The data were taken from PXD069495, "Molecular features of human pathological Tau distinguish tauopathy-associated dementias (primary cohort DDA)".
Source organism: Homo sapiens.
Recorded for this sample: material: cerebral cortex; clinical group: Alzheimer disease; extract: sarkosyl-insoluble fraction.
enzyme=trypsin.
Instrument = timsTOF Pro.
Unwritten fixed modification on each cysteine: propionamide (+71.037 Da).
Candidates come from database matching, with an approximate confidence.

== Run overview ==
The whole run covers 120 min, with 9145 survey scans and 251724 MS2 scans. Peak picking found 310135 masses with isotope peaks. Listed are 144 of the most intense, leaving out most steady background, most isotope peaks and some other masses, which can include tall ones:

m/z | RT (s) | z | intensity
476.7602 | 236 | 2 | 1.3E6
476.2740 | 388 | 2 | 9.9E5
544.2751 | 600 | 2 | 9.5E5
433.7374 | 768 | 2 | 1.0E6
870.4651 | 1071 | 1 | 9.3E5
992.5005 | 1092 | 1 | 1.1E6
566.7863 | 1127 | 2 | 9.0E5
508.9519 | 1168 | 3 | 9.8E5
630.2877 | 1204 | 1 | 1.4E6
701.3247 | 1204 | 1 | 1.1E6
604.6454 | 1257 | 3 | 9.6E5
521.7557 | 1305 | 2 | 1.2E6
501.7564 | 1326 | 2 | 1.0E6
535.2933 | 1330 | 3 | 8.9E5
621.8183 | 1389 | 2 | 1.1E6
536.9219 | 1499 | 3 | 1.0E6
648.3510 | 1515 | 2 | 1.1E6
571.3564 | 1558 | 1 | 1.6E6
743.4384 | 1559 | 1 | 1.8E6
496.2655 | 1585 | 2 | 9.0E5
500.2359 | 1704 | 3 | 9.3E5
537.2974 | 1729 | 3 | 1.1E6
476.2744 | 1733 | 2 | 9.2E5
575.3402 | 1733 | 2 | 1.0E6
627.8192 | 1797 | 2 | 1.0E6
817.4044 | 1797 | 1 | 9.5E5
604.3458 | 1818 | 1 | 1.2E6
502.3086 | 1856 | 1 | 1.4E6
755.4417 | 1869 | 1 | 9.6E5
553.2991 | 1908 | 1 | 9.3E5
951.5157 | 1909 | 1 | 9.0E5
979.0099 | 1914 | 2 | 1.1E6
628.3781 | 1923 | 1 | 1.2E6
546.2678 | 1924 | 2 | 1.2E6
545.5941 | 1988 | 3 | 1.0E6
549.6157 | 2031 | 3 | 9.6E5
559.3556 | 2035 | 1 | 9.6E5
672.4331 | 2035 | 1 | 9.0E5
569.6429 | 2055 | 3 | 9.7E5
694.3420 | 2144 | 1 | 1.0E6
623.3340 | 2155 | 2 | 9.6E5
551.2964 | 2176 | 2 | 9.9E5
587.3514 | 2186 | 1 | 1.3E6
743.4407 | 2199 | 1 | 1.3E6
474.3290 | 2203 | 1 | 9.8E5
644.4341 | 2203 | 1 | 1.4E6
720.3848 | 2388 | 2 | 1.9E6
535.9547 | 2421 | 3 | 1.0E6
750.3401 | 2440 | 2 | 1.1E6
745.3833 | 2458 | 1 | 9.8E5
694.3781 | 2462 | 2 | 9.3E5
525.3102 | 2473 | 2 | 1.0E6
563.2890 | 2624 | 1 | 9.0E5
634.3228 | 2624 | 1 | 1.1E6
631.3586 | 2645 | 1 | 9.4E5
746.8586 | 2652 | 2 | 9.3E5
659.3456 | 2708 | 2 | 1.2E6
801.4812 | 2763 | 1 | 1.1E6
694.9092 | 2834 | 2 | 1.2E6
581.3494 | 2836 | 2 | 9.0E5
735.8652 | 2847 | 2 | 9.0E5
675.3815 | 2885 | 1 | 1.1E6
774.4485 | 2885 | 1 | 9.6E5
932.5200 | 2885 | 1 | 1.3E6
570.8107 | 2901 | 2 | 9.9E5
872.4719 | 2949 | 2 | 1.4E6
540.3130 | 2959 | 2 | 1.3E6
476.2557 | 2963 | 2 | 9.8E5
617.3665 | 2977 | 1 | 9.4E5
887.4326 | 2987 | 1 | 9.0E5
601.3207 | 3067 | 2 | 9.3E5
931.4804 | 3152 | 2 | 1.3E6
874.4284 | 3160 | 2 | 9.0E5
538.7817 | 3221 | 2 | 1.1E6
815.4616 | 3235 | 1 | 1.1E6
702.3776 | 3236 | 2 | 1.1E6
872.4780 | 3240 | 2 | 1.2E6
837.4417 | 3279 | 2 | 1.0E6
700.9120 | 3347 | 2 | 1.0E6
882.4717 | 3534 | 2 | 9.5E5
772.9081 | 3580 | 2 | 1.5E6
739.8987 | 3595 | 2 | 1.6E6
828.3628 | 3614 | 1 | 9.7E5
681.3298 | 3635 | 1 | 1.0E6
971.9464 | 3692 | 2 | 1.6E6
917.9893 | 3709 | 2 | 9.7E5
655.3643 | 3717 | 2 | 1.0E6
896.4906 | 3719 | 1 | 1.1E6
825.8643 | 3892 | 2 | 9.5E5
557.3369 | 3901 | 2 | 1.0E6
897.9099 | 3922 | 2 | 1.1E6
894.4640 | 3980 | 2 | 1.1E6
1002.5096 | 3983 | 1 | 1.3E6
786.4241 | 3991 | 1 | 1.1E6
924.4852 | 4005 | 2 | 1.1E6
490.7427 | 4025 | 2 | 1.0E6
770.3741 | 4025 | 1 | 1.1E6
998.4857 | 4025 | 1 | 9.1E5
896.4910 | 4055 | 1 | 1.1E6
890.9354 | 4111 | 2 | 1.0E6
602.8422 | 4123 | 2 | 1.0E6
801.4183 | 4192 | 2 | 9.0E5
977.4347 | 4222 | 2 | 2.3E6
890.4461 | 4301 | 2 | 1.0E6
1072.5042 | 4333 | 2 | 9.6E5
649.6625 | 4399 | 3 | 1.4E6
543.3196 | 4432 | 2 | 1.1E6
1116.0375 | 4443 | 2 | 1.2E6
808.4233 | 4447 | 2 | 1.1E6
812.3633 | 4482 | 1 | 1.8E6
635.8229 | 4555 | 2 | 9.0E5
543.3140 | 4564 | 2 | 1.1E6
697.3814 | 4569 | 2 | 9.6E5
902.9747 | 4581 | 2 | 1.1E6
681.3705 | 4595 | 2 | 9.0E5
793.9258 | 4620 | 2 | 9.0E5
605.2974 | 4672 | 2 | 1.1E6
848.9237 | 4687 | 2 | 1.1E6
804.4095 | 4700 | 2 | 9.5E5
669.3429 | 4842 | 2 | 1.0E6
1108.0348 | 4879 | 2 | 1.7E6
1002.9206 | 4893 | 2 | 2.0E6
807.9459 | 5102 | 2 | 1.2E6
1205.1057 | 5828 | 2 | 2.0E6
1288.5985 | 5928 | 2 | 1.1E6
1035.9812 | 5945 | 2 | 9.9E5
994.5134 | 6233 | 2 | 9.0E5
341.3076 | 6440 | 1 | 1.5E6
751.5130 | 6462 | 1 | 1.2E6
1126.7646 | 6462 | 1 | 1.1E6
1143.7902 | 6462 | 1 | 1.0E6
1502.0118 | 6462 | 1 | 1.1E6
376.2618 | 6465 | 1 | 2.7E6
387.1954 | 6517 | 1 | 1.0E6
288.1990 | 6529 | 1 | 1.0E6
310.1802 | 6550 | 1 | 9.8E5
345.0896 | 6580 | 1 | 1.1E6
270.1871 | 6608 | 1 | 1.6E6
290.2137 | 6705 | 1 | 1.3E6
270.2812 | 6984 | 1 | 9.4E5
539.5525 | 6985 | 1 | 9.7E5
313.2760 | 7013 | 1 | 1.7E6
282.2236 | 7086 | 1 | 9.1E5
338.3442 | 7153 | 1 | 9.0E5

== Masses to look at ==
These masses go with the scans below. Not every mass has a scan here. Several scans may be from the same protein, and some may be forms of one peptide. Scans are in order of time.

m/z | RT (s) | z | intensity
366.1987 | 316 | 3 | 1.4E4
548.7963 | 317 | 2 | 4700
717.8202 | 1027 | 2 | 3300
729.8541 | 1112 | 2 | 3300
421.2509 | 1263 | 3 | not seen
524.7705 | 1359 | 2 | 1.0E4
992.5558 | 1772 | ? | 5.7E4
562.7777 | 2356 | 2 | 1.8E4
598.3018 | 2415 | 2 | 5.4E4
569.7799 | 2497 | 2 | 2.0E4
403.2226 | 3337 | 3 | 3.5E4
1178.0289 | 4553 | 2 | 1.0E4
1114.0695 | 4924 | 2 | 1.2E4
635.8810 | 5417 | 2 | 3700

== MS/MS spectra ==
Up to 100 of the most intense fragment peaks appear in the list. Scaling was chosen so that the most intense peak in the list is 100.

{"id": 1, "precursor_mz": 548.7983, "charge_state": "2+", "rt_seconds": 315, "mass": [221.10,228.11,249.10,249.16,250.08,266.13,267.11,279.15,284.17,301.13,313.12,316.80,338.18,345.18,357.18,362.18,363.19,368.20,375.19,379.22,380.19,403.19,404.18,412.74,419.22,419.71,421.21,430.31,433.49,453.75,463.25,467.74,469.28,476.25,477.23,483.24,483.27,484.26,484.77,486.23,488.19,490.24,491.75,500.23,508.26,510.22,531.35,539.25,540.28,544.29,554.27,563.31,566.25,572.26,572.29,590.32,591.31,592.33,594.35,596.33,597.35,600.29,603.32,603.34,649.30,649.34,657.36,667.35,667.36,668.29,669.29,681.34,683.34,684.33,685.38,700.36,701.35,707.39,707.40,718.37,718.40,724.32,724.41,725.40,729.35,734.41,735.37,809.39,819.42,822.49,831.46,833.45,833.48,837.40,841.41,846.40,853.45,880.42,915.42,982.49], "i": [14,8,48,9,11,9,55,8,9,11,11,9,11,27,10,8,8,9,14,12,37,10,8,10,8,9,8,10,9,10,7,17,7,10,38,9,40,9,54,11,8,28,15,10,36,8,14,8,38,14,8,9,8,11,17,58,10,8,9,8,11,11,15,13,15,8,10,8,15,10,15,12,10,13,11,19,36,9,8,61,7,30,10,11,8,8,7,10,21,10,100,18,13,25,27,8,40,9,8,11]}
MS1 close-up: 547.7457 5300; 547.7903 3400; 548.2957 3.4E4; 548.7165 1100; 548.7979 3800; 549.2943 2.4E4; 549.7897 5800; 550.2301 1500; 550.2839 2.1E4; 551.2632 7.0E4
Candidate: GAHHYTGLLK 0.99
Source protein: Huntingtin (HTT, P42858)
Peak identities: {"266.13": "b3", "375.19": "a4", "403.19": "b4", "430.31": "y4", "476.25": "y8-NH3++", "484.77": "y8++", "531.35": "y5", "540.28": "p-NH3++", "566.25": "b5", "649.30": "b6-H2O", "724.32": "b7", "831.46": "y7", "837.40": "b8"}

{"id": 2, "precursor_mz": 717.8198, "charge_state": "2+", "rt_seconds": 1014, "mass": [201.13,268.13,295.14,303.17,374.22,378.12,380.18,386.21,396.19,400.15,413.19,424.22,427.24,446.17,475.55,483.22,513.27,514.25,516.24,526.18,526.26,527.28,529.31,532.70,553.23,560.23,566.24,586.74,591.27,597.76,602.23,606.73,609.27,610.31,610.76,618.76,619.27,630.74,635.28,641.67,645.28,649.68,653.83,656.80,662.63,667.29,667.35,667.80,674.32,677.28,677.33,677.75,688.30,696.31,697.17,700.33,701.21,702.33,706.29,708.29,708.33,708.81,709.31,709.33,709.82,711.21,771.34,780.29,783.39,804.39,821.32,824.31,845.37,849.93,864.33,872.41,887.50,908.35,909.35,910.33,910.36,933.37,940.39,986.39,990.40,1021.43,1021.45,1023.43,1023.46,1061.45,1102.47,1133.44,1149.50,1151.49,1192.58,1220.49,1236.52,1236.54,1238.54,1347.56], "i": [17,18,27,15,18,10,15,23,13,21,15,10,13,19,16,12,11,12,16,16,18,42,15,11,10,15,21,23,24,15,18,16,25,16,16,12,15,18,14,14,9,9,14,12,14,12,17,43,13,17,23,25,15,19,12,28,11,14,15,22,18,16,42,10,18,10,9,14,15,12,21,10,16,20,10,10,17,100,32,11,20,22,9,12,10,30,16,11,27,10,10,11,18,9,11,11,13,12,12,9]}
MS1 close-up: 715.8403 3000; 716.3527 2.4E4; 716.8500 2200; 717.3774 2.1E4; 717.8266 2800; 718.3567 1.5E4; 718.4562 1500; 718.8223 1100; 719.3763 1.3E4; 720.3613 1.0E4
Candidate: TPSQLSDN[Deamidated]NCRQ 0.85 / TPSQLSDNNCRQ[Deamidated] 0.10 / TPSQLSDNN[Deamidated]CRQ 0.05
Localization is not certain.
Source protein: Vacuolar protein sorting-associated protein 26B (VPS26B, Q4G0F5)
Peak identities under the best match: {"268.13": "b3-H2O", "396.19": "b4-H2O", "446.17": "y7-NH3++", "513.27": "internal PSQLS", "527.28": "b5", "560.23": "internal N[Deamidated]NCR", "566.24": "y9-H2O++", "591.27": "y4", "618.76": "y10++", "667.29": "y11++", "706.29": "y5", "708.81": "p-H2O++", "709.31": "p-NH3++", "821.32": "y6", "908.35": "y7", "940.39": "b9-H2O", "1021.43": "y8", "1149.50": "y9", "1236.52": "y10"}

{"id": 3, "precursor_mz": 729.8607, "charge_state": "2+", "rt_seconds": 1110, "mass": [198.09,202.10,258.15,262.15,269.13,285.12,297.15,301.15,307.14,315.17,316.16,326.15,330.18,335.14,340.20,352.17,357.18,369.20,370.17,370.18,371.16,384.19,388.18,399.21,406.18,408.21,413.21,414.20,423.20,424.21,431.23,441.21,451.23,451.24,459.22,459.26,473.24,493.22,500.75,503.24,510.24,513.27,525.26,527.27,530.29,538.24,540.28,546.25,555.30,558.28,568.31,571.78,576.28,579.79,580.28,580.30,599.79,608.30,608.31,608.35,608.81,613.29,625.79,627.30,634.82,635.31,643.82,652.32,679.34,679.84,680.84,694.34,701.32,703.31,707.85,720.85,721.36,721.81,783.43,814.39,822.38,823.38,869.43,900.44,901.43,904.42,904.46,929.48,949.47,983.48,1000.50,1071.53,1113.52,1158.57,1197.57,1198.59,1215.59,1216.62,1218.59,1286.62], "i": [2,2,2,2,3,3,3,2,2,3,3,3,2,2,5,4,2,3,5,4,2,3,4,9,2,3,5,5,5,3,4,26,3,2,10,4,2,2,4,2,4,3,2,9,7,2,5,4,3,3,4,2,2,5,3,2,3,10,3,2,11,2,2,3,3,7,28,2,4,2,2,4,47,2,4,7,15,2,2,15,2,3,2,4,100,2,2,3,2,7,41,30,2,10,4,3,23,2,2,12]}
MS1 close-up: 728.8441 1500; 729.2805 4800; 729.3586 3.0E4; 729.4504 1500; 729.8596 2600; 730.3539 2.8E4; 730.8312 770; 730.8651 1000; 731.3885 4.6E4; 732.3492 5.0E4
Candidate: TAAGSAVSICQHSR 0.99
Source protein: Huntingtin (HTT, P42858)
Peak identities: {"262.15": "y2", "301.15": "b4", "370.17": "b5-H2O", "388.18": "b5", "399.21": "y3", "431.23": "a6", "441.21": "b6-H2O", "459.22": "b6", "500.75": "y8++", "510.24": "y4-NH3", "527.27": "y4", "530.29": "a7", "540.28": "b7-H2O", "558.28": "b7", "579.79": "y10++", "599.79": "y11-NH3++", "608.30": "y11++", "634.82": "y12-H2O++", "635.31": "y12-NH3++", "643.82": "y12++", "679.34": "y13++", "701.32": "y5", "720.85": "p-H2O++", "721.36": "p-NH3++", "814.39": "y6", "901.43": "y7", "983.48": "y8-NH3", "1000.50": "y8", "1071.53": "y9", "1158.57": "y10", "1197.57": "b12", "1215.59": "y11", "1286.62": "y12"}

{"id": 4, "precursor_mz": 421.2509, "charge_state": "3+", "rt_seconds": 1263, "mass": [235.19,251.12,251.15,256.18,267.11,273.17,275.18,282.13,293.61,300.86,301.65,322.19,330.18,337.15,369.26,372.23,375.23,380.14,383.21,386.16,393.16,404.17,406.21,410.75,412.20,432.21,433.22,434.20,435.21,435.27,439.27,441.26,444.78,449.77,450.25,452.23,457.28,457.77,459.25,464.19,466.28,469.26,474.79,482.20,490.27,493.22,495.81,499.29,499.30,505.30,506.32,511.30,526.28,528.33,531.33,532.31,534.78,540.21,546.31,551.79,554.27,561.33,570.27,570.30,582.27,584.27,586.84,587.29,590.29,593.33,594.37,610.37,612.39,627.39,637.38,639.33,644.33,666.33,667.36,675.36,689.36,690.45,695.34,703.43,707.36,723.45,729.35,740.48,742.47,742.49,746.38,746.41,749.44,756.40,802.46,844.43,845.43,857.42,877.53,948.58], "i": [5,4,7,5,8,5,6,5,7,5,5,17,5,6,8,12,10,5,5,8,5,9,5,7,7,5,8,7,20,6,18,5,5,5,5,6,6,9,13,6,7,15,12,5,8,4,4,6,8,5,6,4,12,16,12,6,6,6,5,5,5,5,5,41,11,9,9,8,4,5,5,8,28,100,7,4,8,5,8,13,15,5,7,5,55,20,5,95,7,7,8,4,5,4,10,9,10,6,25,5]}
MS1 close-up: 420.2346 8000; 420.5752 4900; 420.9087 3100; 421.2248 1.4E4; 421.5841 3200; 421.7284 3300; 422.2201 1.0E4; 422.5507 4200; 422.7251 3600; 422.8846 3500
Candidate: AELAHLVRPQK 0.99
Source protein: Huntingtin (HTT, P42858)
Peak identities: {"275.18": "y2", "369.26": "internal LVR", "372.23": "y3", "435.27": "internal LAHL", "439.27": "y7++", "474.79": "y8++", "511.30": "y4-NH3", "528.33": "y4", "531.33": "y9++", "586.84": "y10-H2O++", "610.37": "y5-NH3", "627.39": "y5", "723.45": "y6-NH3", "740.48": "y6", "877.53": "y7", "948.58": "y8"}

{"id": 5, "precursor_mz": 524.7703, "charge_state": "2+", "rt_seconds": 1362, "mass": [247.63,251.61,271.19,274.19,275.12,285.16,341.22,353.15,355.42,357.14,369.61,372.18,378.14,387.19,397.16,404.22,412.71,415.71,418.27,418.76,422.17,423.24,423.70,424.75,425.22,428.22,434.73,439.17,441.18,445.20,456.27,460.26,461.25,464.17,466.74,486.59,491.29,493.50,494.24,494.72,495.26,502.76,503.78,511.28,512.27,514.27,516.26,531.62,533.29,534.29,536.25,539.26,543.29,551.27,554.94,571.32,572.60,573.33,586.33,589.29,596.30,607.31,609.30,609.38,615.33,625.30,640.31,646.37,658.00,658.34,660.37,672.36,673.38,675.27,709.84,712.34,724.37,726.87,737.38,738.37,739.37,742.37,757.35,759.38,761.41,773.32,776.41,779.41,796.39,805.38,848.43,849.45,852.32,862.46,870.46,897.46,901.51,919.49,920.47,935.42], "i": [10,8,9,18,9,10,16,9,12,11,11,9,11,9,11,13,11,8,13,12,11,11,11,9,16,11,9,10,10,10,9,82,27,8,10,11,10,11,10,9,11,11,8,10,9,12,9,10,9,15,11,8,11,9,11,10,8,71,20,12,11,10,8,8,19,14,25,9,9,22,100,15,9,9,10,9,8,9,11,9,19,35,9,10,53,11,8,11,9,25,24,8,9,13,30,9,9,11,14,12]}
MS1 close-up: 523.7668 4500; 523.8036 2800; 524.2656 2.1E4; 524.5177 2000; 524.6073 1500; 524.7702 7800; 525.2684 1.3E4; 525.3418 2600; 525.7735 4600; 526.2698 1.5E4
Candidate: EGTTSLGEVR 0.99
Source protein: Vacuolar protein sorting-associated protein 26B (VPS26B, Q4G0F5)
Peak identities: {"274.19": "y2", "460.26": "y4", "516.26": "p-NH3++", "573.33": "y5", "589.29": "b6", "660.37": "y6", "757.35": "b8-H2O", "761.41": "y7", "862.46": "y8", "919.49": "y9"}

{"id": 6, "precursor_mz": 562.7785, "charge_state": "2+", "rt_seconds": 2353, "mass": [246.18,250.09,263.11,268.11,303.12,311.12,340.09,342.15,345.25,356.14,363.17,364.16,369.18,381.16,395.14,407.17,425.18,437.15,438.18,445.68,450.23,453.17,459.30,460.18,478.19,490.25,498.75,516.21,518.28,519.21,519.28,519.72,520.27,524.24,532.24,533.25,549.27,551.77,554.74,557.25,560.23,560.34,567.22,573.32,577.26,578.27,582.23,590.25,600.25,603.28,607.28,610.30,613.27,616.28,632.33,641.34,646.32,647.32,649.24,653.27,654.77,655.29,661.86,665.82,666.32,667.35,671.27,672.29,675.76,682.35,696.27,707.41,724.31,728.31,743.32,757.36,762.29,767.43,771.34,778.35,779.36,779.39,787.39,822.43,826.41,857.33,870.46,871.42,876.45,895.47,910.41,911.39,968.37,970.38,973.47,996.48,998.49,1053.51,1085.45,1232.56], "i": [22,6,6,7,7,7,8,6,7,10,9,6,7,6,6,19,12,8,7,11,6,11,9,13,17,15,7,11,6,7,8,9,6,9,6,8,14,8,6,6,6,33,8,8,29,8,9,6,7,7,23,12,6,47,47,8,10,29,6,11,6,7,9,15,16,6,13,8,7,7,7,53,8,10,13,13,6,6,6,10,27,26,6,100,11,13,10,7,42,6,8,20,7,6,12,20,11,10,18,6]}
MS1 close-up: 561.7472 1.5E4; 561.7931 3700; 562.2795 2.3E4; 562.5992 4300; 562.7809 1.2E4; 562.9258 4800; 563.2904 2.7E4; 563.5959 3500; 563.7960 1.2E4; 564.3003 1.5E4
Candidate: AGCDFTNVVK 0.99
Source protein: 2-iminobutanoate/2-iminopropanoate deaminase (RIDA, P52758)
Peak identities: {"246.18": "y2", "303.12": "b3", "345.25": "y3", "363.17": "internal FTN", "437.15": "internal CDF", "459.30": "y4", "478.19": "internal DFTN", "498.75": "y8++", "560.34": "y5", "707.41": "y6", "762.29": "b7-H2O", "822.43": "y7", "996.48": "y8", "1053.51": "y9"}

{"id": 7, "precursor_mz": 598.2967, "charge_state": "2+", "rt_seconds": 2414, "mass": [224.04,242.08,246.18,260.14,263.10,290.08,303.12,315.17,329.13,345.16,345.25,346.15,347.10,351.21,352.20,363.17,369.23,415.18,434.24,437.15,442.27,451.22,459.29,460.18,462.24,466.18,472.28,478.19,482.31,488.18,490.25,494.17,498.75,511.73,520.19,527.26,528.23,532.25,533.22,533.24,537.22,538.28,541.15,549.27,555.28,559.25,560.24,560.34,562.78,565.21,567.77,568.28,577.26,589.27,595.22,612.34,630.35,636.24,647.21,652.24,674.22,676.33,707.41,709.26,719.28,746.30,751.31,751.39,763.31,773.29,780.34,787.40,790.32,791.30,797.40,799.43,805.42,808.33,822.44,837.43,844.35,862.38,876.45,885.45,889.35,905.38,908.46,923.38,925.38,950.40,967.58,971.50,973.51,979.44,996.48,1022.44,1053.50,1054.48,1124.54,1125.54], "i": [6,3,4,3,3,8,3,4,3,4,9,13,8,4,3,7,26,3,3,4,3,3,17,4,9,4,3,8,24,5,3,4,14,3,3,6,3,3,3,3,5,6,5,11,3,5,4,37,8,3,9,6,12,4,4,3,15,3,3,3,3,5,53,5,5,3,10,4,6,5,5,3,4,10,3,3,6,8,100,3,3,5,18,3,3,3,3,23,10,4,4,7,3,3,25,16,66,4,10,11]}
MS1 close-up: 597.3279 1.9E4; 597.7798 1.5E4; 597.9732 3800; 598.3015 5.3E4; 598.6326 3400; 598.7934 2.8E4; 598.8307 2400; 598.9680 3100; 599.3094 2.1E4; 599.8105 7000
Relative to scan 6, this peptide measures about 71.04 Da heavier. Shared peaks include scan 6's y3, y4, y5, y6, y7, y8, y8++ and y9.
Candidate: AAGCDFTNVVK 0.99
Source protein: 2-iminobutanoate/2-iminopropanoate deaminase (RIDA, P52758)
Peak identities: {"246.18": "y2", "263.10": "internal DF", "290.08": "internal CD", "315.17": "internal TNV", "345.16": "internal FTN-H2O", "345.25": "y3", "347.10": "internal GCD", "363.17": "internal FTN", "437.15": "internal CDF", "442.27": "y4-NH3", "459.29": "y4", "462.24": "internal FTNV", "478.19": "internal DFTN", "494.17": "internal GCDF", "498.75": "y8++", "527.26": "y9++", "560.34": "y5", "562.78": "y10++", "636.24": "b6", "707.41": "y6", "719.28": "b7-H2O", "805.42": "y7-NH3", "822.44": "y7", "950.40": "b9", "996.48": "y8", "1053.50": "y9", "1124.54": "y10", "1125.54": "y10 isotope"}

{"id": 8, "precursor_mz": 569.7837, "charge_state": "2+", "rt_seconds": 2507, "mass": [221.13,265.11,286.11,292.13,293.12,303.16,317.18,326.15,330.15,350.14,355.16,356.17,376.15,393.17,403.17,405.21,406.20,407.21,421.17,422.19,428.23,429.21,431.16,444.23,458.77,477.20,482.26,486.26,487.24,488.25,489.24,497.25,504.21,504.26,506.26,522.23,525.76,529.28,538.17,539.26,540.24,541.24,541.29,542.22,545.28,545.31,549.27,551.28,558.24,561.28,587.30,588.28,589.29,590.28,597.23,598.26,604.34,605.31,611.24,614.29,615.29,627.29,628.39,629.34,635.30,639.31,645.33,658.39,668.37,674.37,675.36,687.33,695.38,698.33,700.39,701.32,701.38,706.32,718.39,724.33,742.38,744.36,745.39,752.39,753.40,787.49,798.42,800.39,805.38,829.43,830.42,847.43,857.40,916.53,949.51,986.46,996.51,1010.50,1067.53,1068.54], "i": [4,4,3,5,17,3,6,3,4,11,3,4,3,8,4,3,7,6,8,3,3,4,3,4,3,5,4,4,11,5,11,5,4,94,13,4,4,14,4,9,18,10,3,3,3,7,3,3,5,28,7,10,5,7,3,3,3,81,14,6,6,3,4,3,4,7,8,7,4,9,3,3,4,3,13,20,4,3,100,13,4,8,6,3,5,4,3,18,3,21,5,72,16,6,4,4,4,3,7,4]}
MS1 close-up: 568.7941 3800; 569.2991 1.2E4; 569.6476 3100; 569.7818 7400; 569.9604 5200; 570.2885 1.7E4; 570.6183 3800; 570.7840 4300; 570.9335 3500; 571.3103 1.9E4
Candidate: AGYELTPTMR 0.99
Source protein: Vacuolar protein sorting-associated protein 26B (VPS26B, Q4G0F5)
Peak identities: {"292.13": "b3", "293.12": "internal YE", "303.16": "y5++", "350.14": "internal GYE", "406.20": "internal YEL", "407.21": "y3", "421.17": "b4", "486.26": "y4-H2O", "487.24": "y4-NH3", "504.26": "y4", "587.30": "y5-H2O", "588.28": "y5-NH3", "605.31": "y5", "635.30": "b6", "700.39": "y6-H2O", "718.39": "y6", "829.43": "y7-H2O", "830.42": "y7-NH3", "847.43": "y7", "1010.50": "y8", "1067.53": "y9"}

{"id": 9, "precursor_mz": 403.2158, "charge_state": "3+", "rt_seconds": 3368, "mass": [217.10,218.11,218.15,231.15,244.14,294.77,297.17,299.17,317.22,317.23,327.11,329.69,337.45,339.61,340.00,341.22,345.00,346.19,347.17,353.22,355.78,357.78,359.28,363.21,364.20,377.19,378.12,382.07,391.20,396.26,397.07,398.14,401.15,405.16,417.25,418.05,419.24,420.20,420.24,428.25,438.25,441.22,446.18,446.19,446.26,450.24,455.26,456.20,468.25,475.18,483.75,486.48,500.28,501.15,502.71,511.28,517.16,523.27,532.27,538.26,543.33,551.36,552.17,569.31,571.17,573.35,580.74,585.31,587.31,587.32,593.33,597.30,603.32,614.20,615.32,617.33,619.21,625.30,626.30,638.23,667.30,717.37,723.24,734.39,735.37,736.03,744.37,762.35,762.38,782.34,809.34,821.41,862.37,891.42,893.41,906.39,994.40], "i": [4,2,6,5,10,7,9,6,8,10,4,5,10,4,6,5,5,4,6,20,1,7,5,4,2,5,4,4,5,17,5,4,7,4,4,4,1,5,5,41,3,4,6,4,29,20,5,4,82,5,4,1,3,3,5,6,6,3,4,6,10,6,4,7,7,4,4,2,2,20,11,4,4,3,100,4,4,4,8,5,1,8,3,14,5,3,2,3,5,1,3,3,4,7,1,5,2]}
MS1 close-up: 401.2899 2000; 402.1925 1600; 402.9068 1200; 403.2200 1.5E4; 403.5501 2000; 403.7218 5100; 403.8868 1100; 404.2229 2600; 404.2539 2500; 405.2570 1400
Candidate: [Glu->pyro-Glu]-EIKDFFEVAK 0.70
Source protein: Exocyst complex component 1 (EXOC1, Q9NV70), if the peptide is right
Peak identities: {"218.15": "y2", "297.17": "y5++", "317.22": "y3", "353.22": "b3", "391.20": "internal KDF", "428.25": "y4-H2O", "446.26": "y4", "450.24": "b4-H2O", "468.25": "b4", "483.75": "y8-NH3++", "587.32": "a5", "593.33": "y5", "597.30": "b5-H2O", "615.32": "b5", "734.39": "a6", "744.37": "b6-H2O", "762.38": "b6", "891.42": "b7"}

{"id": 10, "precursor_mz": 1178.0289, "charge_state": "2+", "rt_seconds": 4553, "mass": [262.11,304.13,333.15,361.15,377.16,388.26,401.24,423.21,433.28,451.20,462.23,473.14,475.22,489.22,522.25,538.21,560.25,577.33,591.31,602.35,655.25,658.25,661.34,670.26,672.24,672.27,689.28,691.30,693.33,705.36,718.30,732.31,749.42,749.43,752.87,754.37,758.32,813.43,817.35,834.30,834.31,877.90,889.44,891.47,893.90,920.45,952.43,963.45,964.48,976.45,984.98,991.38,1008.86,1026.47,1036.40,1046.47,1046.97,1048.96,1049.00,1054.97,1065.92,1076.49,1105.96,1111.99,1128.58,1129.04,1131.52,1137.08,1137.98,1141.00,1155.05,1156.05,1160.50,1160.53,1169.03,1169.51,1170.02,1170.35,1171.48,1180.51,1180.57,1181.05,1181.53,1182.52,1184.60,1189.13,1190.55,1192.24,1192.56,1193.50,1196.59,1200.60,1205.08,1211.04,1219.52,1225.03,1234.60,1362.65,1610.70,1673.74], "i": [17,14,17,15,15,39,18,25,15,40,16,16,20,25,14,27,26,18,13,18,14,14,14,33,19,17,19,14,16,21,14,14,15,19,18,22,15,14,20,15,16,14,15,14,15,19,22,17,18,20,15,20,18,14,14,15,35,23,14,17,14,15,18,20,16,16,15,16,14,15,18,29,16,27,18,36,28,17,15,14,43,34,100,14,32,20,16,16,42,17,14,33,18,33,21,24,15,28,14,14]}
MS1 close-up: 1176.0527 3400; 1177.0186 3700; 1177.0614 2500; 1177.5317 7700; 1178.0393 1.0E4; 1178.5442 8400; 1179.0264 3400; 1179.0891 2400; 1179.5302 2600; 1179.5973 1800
Candidate: NM[Oxidation]VQAEQENDTSGWFDVLQK 0.90
Source protein: Huntingtin (HTT, P42858)
Peak identities: {"333.15": "a3", "361.15": "b3", "388.26": "y3", "489.22": "b4", "560.25": "b5", "602.35": "y5", "672.27": "b6-NH3", "689.28": "b6", "749.42": "y6", "817.35": "b7", "1111.99": "y19-H2O++", "1169.03": "p-H2O++", "1169.51": "p-NH3++"}

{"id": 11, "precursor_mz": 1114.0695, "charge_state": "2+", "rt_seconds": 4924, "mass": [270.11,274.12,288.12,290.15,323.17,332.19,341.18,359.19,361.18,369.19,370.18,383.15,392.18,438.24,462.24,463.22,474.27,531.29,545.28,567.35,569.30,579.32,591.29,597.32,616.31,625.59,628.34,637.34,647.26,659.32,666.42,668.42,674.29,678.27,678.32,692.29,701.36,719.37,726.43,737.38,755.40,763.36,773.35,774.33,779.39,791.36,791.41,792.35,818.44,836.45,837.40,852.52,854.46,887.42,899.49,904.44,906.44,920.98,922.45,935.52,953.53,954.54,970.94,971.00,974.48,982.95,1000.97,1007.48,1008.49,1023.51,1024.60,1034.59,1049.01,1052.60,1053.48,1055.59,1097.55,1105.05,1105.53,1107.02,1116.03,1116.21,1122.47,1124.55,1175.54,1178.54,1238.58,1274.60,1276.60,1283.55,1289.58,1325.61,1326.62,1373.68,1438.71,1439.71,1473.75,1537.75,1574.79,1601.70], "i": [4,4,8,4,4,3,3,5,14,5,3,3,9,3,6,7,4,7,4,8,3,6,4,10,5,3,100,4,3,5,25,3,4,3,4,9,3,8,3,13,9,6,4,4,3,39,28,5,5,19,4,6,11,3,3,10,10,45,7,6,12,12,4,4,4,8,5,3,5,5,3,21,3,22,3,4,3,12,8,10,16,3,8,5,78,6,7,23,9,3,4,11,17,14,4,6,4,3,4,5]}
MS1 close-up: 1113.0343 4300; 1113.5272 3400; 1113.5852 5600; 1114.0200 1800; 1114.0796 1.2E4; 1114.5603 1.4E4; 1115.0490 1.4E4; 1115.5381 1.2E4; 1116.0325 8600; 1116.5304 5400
Candidate: EASVPLGTVVVPGDSDLELCR 0.95
Source protein: Diacylglycerol kinase zeta (DGKZ, Q13574)
Peak identities: {"288.12": "b3", "462.24": "y3", "567.35": "internal PLGTVV", "579.32": "b6-H2O", "591.29": "y4", "597.32": "b6", "737.38": "b8-H2O", "755.40": "b8", "836.45": "b9-H2O", "854.46": "b9", "906.44": "y7", "920.98": "y17++", "935.52": "b10-H2O", "953.53": "b10", "1024.60": "a11", "1034.59": "b11-H2O", "1052.60": "b11", "1105.05": "p-H2O++", "1175.54": "y10", "1274.60": "y11", "1373.68": "y12"}
Probable second peptide in the scan: DLYANNVLSGGTTMYPGIADR (2+), giving y2 290.15, y3 361.18, b3 392.18, b4 463.22, y5 531.29, y6 628.34, y7 791.41, y8 922.45, y12 1238.58, y13 1325.61

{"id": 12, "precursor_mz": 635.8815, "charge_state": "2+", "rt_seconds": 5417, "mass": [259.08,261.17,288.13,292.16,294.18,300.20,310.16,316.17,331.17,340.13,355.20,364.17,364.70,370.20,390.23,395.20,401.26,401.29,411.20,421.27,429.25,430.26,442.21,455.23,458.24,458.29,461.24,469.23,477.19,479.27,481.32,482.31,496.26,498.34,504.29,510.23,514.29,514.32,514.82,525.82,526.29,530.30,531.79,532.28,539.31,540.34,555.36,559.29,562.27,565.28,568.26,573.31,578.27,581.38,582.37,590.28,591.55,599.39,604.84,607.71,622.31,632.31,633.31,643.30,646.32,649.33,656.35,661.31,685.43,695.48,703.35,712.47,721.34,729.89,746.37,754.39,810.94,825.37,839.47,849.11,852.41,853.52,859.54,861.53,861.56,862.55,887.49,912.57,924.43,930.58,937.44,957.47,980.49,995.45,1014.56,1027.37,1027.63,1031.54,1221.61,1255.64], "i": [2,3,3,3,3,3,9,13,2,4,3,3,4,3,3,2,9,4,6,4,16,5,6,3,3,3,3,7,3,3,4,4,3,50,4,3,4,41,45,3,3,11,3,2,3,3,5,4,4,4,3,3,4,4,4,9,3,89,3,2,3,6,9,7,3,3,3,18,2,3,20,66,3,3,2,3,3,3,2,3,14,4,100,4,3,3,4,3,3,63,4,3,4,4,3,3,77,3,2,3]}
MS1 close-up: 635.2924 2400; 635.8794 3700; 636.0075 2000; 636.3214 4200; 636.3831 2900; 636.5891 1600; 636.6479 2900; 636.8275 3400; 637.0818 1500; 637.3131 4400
Candidate: SGVPAFLTPLLR 0.99
Source protein: Huntingtin (HTT, P42858)
Peak identities: {"316.17": "internal PAF", "401.29": "y3", "421.27": "y7-H2O++", "429.25": "internal PAFL", "498.34": "y4", "514.32": "y9++", "514.82": "y9++ isotope", "530.30": "internal PAFLT", "559.29": "b6", "581.38": "y5-H2O", "582.37": "y5-NH3", "599.39": "y5", "712.47": "y6", "859.54": "y7", "912.57": "y8-H2O", "930.58": "y8", "1027.63": "y9"}

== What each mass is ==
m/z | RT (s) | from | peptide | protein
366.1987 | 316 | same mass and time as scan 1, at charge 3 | GAHHYTGLLK | HTT
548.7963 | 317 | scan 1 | GAHHYTGLLK | HTT
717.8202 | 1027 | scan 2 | TPSQLSDN[Deamidated]NCRQ (site uncertain) | VPS26B
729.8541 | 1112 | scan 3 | TAAGSAVSICQHSR | HTT
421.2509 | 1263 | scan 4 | AELAHLVRPQK | HTT
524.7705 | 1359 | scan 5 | EGTTSLGEVR | VPS26B
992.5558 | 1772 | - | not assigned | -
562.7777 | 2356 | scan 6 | AGCDFTNVVK | RIDA
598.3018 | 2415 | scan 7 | AAGCDFTNVVK | RIDA
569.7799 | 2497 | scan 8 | AGYELTPTMR | VPS26B
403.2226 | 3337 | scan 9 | [Glu->pyro-Glu]-EIKDFFEVAK (uncertain) | EXOC1, if the peptide is right
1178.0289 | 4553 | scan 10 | NM[Oxidation]VQAEQENDTSGWFDVLQK | HTT
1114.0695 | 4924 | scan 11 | EASVPLGTVVVPGDSDLELCR | DGKZ
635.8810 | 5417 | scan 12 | SGVPAFLTPLLR | HTT

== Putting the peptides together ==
- Scans 1, 3, 4, 10 and 12: 5 peptides of Huntingtin (HTT, P42858). These scans cover residues 191-201, 269-282, 893-902, 1377-1396 and 2382-2393 of its 3142 residues.
- Scans 2, 5 and 8: 3 peptides of Vacuolar protein sorting-associated protein 26B (VPS26B, Q4G0F5). These scans cover residues 251-260 and 315-336 of its 336 residues.
- Scans 6 and 7: 2 peptides of 2-iminobutanoate/2-iminopropanoate deaminase (RIDA, P52758). These scans cover residues 68-78 of its 137 residues.